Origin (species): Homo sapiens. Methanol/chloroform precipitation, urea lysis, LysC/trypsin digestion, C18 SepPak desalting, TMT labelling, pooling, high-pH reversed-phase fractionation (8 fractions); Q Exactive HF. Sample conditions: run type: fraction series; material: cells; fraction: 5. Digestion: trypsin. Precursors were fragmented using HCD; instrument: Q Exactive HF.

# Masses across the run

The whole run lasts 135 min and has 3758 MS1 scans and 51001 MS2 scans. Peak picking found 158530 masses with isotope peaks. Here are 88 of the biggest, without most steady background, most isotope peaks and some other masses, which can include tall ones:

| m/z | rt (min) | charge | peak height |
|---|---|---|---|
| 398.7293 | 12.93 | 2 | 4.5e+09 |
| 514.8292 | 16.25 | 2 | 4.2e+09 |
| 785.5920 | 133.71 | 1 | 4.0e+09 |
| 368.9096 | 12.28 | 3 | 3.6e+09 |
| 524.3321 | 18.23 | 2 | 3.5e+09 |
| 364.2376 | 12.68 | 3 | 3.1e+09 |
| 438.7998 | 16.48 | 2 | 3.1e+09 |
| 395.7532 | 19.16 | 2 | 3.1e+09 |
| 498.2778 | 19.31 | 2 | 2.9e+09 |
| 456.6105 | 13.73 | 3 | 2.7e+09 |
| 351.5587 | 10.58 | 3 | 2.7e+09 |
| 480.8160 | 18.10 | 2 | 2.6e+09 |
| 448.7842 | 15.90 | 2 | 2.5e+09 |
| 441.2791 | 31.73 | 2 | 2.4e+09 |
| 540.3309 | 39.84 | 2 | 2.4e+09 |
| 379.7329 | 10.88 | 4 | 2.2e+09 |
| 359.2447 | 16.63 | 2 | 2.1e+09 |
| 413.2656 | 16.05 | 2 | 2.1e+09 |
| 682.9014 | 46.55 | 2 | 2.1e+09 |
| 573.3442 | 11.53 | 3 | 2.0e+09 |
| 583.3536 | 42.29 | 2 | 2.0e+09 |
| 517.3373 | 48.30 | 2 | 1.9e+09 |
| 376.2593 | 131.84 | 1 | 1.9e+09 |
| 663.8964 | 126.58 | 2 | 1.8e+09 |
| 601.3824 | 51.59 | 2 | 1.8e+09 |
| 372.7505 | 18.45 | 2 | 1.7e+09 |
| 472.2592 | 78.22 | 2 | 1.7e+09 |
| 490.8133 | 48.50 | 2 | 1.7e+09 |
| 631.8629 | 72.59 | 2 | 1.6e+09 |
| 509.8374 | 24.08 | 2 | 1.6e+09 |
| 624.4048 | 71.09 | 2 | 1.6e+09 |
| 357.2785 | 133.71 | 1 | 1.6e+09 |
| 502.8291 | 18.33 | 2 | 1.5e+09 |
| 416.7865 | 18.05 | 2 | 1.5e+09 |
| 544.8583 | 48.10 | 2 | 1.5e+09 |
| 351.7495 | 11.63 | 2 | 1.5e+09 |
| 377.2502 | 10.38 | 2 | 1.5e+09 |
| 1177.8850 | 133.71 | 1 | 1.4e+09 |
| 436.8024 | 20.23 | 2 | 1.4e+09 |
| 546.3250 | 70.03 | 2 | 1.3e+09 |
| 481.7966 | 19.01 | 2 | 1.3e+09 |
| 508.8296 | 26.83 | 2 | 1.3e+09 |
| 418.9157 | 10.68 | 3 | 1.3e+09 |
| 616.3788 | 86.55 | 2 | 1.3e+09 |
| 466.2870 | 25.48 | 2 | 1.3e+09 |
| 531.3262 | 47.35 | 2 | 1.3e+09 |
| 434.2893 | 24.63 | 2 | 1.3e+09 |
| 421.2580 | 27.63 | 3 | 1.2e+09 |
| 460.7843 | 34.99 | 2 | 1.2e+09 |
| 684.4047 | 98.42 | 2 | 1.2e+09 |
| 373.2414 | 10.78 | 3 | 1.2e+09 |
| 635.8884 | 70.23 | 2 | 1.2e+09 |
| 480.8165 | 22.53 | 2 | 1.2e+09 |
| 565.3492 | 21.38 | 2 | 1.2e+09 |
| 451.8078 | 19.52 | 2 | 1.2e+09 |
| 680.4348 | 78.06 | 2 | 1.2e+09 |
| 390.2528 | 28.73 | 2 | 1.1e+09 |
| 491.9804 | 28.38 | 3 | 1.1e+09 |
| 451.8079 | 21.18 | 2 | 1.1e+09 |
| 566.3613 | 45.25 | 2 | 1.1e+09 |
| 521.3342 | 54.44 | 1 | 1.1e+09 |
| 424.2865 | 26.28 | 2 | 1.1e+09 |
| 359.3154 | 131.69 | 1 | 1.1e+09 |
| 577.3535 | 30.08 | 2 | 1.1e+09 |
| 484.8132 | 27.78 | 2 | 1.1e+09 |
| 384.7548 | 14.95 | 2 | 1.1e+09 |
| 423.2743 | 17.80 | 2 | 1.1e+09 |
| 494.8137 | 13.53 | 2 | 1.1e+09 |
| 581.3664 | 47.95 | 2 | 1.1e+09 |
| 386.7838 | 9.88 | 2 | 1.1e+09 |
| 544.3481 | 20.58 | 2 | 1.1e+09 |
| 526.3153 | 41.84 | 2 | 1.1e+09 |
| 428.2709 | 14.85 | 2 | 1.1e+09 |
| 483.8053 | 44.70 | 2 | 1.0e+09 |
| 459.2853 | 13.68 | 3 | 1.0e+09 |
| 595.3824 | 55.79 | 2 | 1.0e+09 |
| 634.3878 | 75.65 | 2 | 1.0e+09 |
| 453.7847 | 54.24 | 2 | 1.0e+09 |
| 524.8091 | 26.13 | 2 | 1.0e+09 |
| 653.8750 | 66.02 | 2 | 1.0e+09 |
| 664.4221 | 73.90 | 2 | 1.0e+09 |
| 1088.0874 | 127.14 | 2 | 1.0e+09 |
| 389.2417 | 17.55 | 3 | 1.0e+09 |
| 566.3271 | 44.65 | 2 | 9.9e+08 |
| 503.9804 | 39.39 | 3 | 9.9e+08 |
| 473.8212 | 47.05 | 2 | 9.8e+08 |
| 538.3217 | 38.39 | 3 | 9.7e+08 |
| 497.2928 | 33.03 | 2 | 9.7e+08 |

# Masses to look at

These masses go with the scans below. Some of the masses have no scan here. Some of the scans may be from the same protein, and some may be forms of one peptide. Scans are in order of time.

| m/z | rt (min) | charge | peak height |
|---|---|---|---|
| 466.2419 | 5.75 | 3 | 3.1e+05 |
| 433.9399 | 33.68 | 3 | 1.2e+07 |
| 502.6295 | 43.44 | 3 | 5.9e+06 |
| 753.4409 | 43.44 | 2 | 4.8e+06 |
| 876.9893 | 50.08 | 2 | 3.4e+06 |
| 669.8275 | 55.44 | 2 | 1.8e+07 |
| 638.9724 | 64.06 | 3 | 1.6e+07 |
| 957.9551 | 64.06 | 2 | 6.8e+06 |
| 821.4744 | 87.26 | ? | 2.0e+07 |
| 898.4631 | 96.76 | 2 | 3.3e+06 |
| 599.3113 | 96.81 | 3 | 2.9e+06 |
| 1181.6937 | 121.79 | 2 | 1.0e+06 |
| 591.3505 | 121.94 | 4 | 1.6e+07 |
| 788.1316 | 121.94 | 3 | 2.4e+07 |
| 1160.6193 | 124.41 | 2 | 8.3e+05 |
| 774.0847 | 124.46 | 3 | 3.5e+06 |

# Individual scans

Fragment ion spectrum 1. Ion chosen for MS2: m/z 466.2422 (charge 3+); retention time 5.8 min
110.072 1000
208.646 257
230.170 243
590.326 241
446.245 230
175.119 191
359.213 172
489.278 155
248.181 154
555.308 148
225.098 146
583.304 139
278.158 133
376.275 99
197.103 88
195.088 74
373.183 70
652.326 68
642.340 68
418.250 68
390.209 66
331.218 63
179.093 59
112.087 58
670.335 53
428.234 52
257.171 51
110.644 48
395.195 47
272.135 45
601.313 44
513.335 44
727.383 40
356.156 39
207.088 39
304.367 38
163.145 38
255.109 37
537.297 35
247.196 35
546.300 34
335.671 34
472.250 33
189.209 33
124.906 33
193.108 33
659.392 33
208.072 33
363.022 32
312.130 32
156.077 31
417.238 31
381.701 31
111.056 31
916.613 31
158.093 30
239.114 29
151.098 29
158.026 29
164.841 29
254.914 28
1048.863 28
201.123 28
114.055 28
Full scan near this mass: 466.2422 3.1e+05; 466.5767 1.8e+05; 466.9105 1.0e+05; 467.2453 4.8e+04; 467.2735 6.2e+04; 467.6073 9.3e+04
Assigned peaks: 175.119 [y1], 390.209 [y3], 489.278 [y4], 590.326 [y5], 727.383 [y6], 359.213 [b1], 446.245 [b2], 583.304 [b3], 670.335 [b4], 335.671 [b4^2], 158.093 [y1-NH3], 272.135 [y2-NH3], 373.183 [y3-NH3], 472.250 [y4-NH3], 428.234 [b2-H2O], 652.326 [b4-H2O], 395.195 [b5-H2O^2], 331.218 [a1], 418.250 [a2], 555.308 [a3], 642.340 [a4], 197.103 [int SH-CO], 201.123 [int TV], 207.088 [int SH-H2O], 225.098 [int SH], 239.114 [int HT], 312.130 [int SHS], 110.072 [immonium H], 112.087 [immonium R-NH3], 230.170 [cleaved tag]
Proposed sequence: (+229.16)-ESHSHTVTNR
How sure: 99%
Source protein: E3 SUMO-protein ligase PIAS1 (PIAS1, O75925)

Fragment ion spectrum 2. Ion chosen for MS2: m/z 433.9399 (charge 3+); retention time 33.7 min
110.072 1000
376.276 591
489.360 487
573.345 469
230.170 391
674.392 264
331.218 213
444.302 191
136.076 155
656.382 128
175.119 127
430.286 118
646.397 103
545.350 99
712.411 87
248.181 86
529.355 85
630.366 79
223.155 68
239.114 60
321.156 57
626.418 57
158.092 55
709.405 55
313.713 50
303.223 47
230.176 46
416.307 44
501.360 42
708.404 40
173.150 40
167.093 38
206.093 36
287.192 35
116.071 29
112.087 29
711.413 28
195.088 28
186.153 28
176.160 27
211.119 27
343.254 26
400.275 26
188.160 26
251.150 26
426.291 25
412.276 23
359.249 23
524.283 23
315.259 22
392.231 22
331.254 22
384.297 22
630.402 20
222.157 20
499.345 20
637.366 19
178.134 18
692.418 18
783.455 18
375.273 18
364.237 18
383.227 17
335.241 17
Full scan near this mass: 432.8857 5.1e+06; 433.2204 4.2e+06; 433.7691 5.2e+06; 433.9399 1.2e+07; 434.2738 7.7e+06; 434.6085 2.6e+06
Assigned peaks: 376.276 [y1], 489.360 [y2], 626.418 [y3], 313.713 [y3^2], 364.237 [y4^2], 331.218 [b1], 444.302 [b2], 573.345 [b3], 674.392 [b4], 359.249 [y1-NH3], 426.291 [b2-H2O], 656.382 [b4-H2O], 303.223 [a1], 416.307 [a2], 545.350 [a3], 646.397 [a4], 211.119 [int TH-CO], 223.155 [int HI-CO], 239.114 [int TH], 251.150 [int HI], 110.072 [immonium H], 230.170 [cleaved tag]
Proposed sequence: (+229.16)-TLETHIK(+229.16)
How sure: 99%
Source protein: Activity-dependent neuroprotector homeobox protein (ADNP, Q9H2P0)

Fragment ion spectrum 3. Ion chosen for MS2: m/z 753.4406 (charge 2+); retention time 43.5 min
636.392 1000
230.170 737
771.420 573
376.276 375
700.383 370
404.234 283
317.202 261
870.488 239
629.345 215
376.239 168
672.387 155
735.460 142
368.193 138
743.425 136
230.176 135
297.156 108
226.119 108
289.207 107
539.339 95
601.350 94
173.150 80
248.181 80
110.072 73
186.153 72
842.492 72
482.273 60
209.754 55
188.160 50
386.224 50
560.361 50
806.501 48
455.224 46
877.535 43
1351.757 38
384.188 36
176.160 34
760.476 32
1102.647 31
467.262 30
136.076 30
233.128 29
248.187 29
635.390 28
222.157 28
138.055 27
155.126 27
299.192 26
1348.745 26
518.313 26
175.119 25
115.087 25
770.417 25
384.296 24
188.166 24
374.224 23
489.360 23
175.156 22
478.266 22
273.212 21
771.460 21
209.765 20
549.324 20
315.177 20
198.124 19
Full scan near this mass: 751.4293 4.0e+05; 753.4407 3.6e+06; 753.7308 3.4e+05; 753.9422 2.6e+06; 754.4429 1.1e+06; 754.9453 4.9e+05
Assigned peaks: 376.276 [y1], 539.339 [y2], 636.392 [y3], 735.460 [y4], 806.501 [y5], 877.535 [y6], 1102.647 [y8], 317.202 [b1], 404.234 [b2], 629.345 [b4], 700.383 [b5], 771.420 [b6], 870.488 [b7], 386.224 [b2-H2O], 289.207 [a1], 376.239 [a2], 601.350 [a4], 672.387 [a5], 743.425 [a6], 842.492 [a7], 198.124 [int PQ-CO], 226.119 [int PQ], 297.156 [int PQA], 368.193 [int PQAA], 384.188 [int SPQA], 467.262 [int PQAAV], 136.076 [immonium Y], 230.170 [cleaved tag]
Proposed sequence: (+229.16)-SSPQAAVPYK(+229.16)
How sure: 99%
Source protein: Activity-dependent neuroprotector homeobox protein (ADNP, Q9H2P0)

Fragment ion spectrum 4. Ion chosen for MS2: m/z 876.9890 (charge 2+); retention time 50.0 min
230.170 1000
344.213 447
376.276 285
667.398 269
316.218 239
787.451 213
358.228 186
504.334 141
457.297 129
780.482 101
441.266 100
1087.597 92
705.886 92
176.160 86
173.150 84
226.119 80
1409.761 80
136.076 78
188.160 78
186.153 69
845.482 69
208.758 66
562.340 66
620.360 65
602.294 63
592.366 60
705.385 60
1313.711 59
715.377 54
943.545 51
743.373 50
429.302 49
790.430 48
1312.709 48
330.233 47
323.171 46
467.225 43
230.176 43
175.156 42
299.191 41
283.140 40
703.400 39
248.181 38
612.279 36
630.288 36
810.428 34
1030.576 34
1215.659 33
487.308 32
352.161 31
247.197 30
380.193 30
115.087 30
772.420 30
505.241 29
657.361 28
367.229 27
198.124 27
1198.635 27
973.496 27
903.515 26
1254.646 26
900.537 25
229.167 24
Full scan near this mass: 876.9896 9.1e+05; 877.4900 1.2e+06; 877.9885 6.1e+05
Assigned peaks: 376.276 [y1], 504.334 [y2], 667.398 [y3], 780.482 [y4], 943.545 [y5], 1030.576 [y6], 1087.597 [y7], 1215.659 [y8], 1312.709 [y9], 1409.761 [y10], 705.385 [y10^2], 344.213 [b1], 441.266 [b2], 810.428 [b6], 973.496 [b7], 487.308 [y2-NH3], 1198.635 [y8-NH3], 316.218 [a1], 283.140 [int PQG], 323.171 [int PPQ], 380.193 [int PPQG], 467.225 [int PPQGS], 630.288 [int PPQGSY], 136.076 [immonium Y], 230.170 [cleaved tag], 705.886 [y10^2+i], 1313.711 [y9+i]
Proposed sequence: (+229.16)-NPPQGSYIYQK(+229.16)
How sure: 99%
Source protein: Arf-GAP with Rho-GAP domain, ANK repeat and PH domain-containing protein 1 (ARAP1, Q96P48)

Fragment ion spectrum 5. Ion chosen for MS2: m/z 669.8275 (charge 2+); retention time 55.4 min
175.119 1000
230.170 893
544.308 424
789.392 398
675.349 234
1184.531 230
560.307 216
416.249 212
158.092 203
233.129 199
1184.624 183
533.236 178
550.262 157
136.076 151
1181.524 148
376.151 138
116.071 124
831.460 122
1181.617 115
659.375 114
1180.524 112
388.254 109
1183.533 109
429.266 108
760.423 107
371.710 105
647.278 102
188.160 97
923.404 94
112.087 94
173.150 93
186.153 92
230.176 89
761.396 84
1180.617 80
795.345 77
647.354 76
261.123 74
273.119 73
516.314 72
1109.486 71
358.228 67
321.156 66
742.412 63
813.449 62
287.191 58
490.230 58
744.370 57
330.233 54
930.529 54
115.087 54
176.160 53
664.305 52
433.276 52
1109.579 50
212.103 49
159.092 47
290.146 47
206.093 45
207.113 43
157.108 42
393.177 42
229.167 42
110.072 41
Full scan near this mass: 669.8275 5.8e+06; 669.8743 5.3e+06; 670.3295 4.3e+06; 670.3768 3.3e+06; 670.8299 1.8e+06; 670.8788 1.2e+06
Assigned peaks: 175.119 [y1], 290.146 [y2], 550.262 [y4], 664.305 [y5], 795.345 [y6], 923.404 [y7], 416.249 [b1], 544.308 [b2], 675.349 [b3], 789.392 [b4], 157.108 [y1-H2O], 158.092 [y1-NH3], 273.119 [y2-NH3], 533.236 [y4-NH3], 647.278 [y5-NH3], 388.254 [a1], 516.314 [a2], 647.354 [a3], 761.396 [a4], 212.103 [int NP], 233.129 [int PY-CO], 261.123 [int PY], 376.151 [int PYD], 112.087 [immonium R-NH3], 136.076 [immonium Y], 159.092 [immonium W], 230.170 [cleaved tag]
Proposed sequence: (+229.16)-WQMNPYDR
How sure: 99%
Source protein: ATP-dependent RNA helicase DDX1 (DDX1, Q92499)
Apparently also in the isolation window: (+229.16)-GAAMVTAVAYR/2 at m/z 669.87, with 358.228 [b2], 429.266 [b3], 560.307 [b4], 659.375 [b5], 760.423 [b6], 831.460 [b7], 930.529 [b8]

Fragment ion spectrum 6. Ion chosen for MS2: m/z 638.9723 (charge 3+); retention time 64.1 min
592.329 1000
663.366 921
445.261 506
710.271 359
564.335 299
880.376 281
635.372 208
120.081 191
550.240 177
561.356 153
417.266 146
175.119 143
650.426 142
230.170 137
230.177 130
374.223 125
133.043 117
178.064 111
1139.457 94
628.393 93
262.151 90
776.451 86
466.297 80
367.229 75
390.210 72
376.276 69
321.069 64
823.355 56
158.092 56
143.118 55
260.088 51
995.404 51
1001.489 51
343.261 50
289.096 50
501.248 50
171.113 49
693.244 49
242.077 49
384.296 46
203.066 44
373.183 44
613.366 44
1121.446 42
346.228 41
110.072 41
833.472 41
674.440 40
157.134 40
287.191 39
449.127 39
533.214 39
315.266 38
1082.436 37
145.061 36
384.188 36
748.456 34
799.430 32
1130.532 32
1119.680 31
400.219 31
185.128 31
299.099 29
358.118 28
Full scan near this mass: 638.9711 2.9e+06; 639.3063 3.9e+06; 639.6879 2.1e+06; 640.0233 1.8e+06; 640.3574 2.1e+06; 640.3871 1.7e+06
Assigned peaks: 175.119 [y1], 262.151 [y2], 390.210 [y3], 550.240 [y4], 710.271 [y5], 823.355 [y6], 880.376 [y7], 995.404 [y8], 1082.436 [y9], 1139.457 [y10], 287.191 [b1], 374.223 [b2], 445.261 [b3], 592.329 [b4], 663.366 [b5], 776.451 [b6], 833.472 [b7], 158.092 [y1-NH3], 373.183 [y3-NH3], 533.214 [y4-NH3], 693.244 [y5-NH3], 1121.446 [y10-H2O], 346.228 [a2], 417.266 [a3], 564.335 [a4], 635.372 [a5], 748.456 [a6], 143.118 [int IG-CO], 145.061 [int GS], 157.134 [int AI-CO], 171.113 [int IG], 185.128 [int AI], 203.066 [int SD], 242.077 [int GSD-H2O], 260.088 [int GSD], 289.096 [int C(+57.02)Q], 321.069 [int C(+57.02)C(+57.02)], 449.127 [int C(+57.02)C(+57.02)Q], 120.081 [immonium F], 133.043 [immonium C(cam)], 230.170 [cleaved tag]
Proposed sequence: (+229.16)-GSAFAIGSDGLC(+57.02)C(+57.02)QSR
How sure: 99%
Source protein: ATP-dependent RNA helicase DDX1 (DDX1, Q92499)

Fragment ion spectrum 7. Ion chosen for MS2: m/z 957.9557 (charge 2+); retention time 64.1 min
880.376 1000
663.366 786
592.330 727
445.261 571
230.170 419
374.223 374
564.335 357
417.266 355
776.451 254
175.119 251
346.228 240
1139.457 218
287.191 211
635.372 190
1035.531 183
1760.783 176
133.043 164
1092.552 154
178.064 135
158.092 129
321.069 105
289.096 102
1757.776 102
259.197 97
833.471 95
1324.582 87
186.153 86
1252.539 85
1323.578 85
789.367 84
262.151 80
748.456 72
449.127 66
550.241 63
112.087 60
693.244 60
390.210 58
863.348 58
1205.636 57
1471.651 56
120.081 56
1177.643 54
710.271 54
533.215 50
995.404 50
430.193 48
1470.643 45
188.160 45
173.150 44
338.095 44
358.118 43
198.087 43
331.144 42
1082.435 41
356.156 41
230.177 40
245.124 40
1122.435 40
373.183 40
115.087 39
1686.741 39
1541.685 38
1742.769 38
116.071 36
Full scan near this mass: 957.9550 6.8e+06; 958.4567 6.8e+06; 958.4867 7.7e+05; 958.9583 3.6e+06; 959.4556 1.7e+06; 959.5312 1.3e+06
The same neutral mass as scan 6, in a different charge state and at about the same time. Shared peaks include scan 6's y2, y3, y4, y5, y7, y8, y9 and y10.
Assigned peaks: 175.119 [y1], 262.151 [y2], 390.210 [y3], 550.241 [y4], 710.271 [y5], 880.376 [y7], 995.404 [y8], 1082.435 [y9], 1139.457 [y10], 1252.539 [y11], 1323.578 [y12], 1470.643 [y13], 1541.685 [y14], 287.191 [b1], 374.223 [b2], 445.261 [b3], 592.330 [b4], 663.366 [b5], 776.451 [b6], 833.471 [b7], 1035.531 [b9], 1092.552 [b10], 1205.636 [b11], 158.092 [y1-NH3], 245.124 [y2-NH3], 373.183 [y3-NH3], 533.215 [y4-NH3], 693.244 [y5-NH3], 863.348 [y7-NH3], 1122.435 [y10-NH3], 259.197 [a1], 346.228 [a2], 417.266 [a3], 564.335 [a4], 635.372 [a5], 748.456 [a6], 1177.643 [a11], 289.096 [int C(+57.02)Q], 321.069 [int C(+57.02)C(+57.02)], 331.144 [int GLC(+57.02)], 449.127 [int C(+57.02)C(+57.02)Q], 112.087 [immonium R-NH3], 120.081 [immonium F], 133.043 [immonium C(cam)], 230.170 [cleaved tag], 1324.582 [y12+i], 1471.651 [y13+i]
Proposed sequence: (+229.16)-GSAFAIGSDGLC(+57.02)C(+57.02)QSR
How sure: 99%
Source protein: ATP-dependent RNA helicase DDX1 (DDX1, Q92499)

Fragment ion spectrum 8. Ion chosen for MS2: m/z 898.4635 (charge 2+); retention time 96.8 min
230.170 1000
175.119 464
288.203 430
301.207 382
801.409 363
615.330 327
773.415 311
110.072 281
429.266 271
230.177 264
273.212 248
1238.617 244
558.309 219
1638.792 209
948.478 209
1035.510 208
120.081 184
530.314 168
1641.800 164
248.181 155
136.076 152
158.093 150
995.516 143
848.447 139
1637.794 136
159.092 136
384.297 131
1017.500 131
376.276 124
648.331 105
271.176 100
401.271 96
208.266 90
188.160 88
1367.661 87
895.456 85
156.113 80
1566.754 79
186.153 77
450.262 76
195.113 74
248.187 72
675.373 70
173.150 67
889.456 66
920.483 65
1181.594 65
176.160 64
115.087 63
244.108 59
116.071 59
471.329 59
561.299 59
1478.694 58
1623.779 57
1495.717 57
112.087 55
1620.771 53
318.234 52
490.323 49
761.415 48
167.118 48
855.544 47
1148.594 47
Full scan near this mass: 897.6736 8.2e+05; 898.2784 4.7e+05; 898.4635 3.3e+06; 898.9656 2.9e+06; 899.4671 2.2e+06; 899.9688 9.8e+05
Assigned peaks: 175.119 [y1], 288.203 [y2], 561.299 [y5], 648.331 [y6], 761.415 [y7], 848.447 [y8], 995.516 [y9], 1181.594 [y10], 1238.617 [y11], 1367.661 [y12], 1495.717 [y13], 301.207 [b1], 429.266 [b2], 558.309 [b3], 615.330 [b4], 801.409 [b5], 948.478 [b6], 1035.510 [b7], 1148.594 [b8], 158.093 [y1-NH3], 271.176 [y2-NH3], 1478.694 [y13-NH3], 1017.500 [b7-H2O], 273.212 [a1], 401.271 [a2], 530.314 [a3], 773.415 [a5], 920.483 [a6], 889.456 [precursor-H2O^2], 244.108 [int GW], 112.087 [immonium R-NH3], 120.081 [immonium F], 159.092 [immonium W], 230.170 [cleaved tag]
Proposed sequence: (+229.16)-AQEGWFSLSGSELR
How sure: 99%
Source protein: Arf-GAP with Rho-GAP domain, ANK repeat and PH domain-containing protein 1 (ARAP1, Q96P48)

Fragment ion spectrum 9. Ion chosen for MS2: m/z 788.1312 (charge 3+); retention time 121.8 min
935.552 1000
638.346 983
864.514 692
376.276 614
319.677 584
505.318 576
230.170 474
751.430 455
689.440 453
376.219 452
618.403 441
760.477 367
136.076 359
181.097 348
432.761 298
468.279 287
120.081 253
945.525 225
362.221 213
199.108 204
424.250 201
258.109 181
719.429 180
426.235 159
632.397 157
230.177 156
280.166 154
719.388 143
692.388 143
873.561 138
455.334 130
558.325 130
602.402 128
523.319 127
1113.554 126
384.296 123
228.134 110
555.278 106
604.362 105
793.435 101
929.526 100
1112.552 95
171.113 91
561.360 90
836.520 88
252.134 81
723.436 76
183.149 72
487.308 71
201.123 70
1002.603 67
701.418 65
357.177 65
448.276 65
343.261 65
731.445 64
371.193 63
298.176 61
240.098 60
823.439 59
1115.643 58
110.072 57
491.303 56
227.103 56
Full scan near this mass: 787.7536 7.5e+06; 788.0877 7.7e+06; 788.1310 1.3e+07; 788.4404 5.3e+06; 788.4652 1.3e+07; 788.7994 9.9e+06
Assigned peaks: 376.276 [y1], 505.318 [y2], 618.403 [y3], 689.440 [y4], 760.477 [y5], 873.561 [y6], 1002.603 [y7], 424.250 [b2], 523.319 [b3], 638.346 [b4], 319.677 [b4^2], 751.430 [b5], 376.219 [b5^2], 864.514 [b6], 432.761 [b6^2], 935.552 [b7], 468.279 [b7^2], 487.308 [y2-H2O], 1115.643 [b9-H2O], 558.325 [b9-H2O^2], 723.436 [a5], 836.520 [a6], 171.113 [int PT-CO], 181.097 [int PT-H2O], 199.108 [int PT], 201.123 [int TV], 228.134 [int VQ], 240.098 [int QE-H2O], 258.109 [int QE], 280.166 [int PTV-H2O], 298.176 [int PTV], 357.177 [int VQE], 371.193 [int QEL], 426.235 [int PTVQ], 555.278 [int PTVQE], 110.072 [immonium H], 230.170 [cleaved tag]
Proposed sequence: (+229.16)-GHVDILAPTVQELAALEK(+229.16)
How sure: 99%
Source protein: ATP-dependent RNA helicase DDX1 (DDX1, Q92499)

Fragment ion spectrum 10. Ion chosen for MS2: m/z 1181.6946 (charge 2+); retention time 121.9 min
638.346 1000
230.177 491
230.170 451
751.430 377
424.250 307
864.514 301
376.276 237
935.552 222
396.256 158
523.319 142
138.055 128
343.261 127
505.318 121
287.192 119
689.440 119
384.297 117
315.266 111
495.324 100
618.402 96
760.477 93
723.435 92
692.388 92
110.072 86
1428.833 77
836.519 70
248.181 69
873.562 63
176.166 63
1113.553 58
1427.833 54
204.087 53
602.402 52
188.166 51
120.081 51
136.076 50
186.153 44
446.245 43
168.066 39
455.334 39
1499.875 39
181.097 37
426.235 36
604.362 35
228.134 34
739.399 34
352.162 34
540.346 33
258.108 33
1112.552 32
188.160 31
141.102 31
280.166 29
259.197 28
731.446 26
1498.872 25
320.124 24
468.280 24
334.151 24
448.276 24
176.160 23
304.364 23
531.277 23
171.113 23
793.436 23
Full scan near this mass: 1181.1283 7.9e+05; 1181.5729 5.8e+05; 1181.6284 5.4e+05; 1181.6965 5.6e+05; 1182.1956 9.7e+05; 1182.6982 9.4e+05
The same neutral mass as scan 9, at another charge and at about the same time. Shared peaks include that scan's b6, b7, y1, y2, y3, y4, y5 and y6.
Assigned peaks: 376.276 [y1], 505.318 [y2], 618.402 [y3], 689.440 [y4], 760.477 [y5], 873.562 [y6], 1427.833 [y11], 1498.872 [y12], 287.192 [b1], 424.250 [b2], 523.319 [b3], 638.346 [b4], 751.430 [b5], 864.514 [b6], 935.552 [b7], 793.436 [b13-NH3^2], 259.197 [a1], 396.256 [a2], 495.324 [a3], 723.435 [a5], 836.519 [a6], 228.134 [int VQ], 258.108 [int QE], 352.162 [int HVD], 426.235 [int PTVQ], 110.072 [immonium H], 230.170 [cleaved tag], 1428.833 [y11+i], 1499.875 [y12+i]
Proposed sequence: (+229.16)-GHVDILAPTVQELAALEK(+229.16)
How sure: 99%
Source protein: ATP-dependent RNA helicase DDX1 (DDX1, Q92499)

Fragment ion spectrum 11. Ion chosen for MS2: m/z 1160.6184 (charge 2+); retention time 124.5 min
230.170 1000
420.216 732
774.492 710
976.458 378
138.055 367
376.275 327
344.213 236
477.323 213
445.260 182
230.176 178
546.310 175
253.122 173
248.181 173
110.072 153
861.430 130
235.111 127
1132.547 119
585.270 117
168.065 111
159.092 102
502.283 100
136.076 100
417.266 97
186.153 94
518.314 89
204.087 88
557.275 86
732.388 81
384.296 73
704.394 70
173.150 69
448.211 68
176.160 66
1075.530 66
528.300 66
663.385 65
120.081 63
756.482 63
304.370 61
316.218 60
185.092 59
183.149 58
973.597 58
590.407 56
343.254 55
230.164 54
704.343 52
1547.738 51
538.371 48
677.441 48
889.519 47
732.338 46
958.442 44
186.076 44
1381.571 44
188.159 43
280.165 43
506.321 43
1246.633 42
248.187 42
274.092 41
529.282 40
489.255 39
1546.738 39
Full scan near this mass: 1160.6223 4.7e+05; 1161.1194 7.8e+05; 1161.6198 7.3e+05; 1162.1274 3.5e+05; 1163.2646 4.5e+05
Assigned peaks: 376.275 [y1], 477.323 [y2], 590.407 [y3], 677.441 [y4], 774.492 [y5], 889.519 [y6], 344.213 [b1], 445.260 [b2], 546.310 [b3], 732.388 [b4], 861.430 [b5], 976.458 [b6], 1075.530 [b7], 1132.547 [b8], 1546.738 [b11], 756.482 [y5-H2O], 528.300 [b3-H2O], 529.282 [b3-NH3], 958.442 [b6-H2O], 316.218 [a1], 417.266 [a2], 518.314 [a3], 704.394 [a4], 185.092 [int PS], 159.092 [immonium W], 230.170 [cleaved tag], 1547.738 [b11+i]
Proposed sequence: (+229.16)-NTTWEDVGLWDPSLTK(+229.16)
How sure: 99%
Source protein: Activity-dependent neuroprotector homeobox protein (ADNP, Q9H2P0)

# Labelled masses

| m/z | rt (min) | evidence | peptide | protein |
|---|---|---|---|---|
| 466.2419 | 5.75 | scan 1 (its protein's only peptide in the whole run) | (+229.16)-ESHSHTVTNR | PIAS1 (rests on one peptide) |
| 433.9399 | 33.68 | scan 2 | (+229.16)-TLETHIK(+229.16) | ADNP |
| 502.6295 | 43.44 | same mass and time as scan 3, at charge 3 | (+229.16)-SSPQAAVPYK(+229.16) | ADNP |
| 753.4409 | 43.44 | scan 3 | (+229.16)-SSPQAAVPYK(+229.16) | ADNP |
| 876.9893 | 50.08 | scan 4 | (+229.16)-NPPQGSYIYQK(+229.16) | ARAP1 |
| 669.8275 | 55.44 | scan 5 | (+229.16)-WQMNPYDR | DDX1 |
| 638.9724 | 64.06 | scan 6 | (+229.16)-GSAFAIGSDGLC(+57.02)C(+57.02)QSR | DDX1 |
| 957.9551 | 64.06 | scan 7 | (+229.16)-GSAFAIGSDGLC(+57.02)C(+57.02)QSR | DDX1 |
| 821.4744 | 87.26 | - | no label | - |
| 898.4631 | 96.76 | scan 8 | (+229.16)-AQEGWFSLSGSELR | ARAP1 |
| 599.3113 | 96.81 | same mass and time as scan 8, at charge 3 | (+229.16)-AQEGWFSLSGSELR | ARAP1 |
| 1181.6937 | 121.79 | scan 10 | (+229.16)-GHVDILAPTVQELAALEK(+229.16) | DDX1 |
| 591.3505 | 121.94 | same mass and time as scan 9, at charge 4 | (+229.16)-GHVDILAPTVQELAALEK(+229.16) | DDX1 |
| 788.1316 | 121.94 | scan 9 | (+229.16)-GHVDILAPTVQELAALEK(+229.16) | DDX1 |
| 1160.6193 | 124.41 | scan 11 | (+229.16)-NTTWEDVGLWDPSLTK(+229.16) | ADNP |
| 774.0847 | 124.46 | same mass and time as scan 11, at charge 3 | (+229.16)-NTTWEDVGLWDPSLTK(+229.16) | ADNP |

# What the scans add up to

- Scans 2, 3 and 11: 3 peptides of Activity-dependent neuroprotector homeobox protein (ADNP, Q9H2P0). These scans cover residues 50-65, 120-126 and 607-616 of its 1102 residues.
- Scans 4 and 8: 2 peptides of Arf-GAP with Rho-GAP domain, ANK repeat and PH domain-containing protein 1 (ARAP1, Q96P48). These scans cover residues 337-347 and 879-892 of its 1450 residues.
- Scans 5, 6, 7, 9 and 10: 3 peptides of ATP-dependent RNA helicase DDX1 (DDX1, Q92499). These scans cover residues 91-114 and 703-720 of its 740 residues.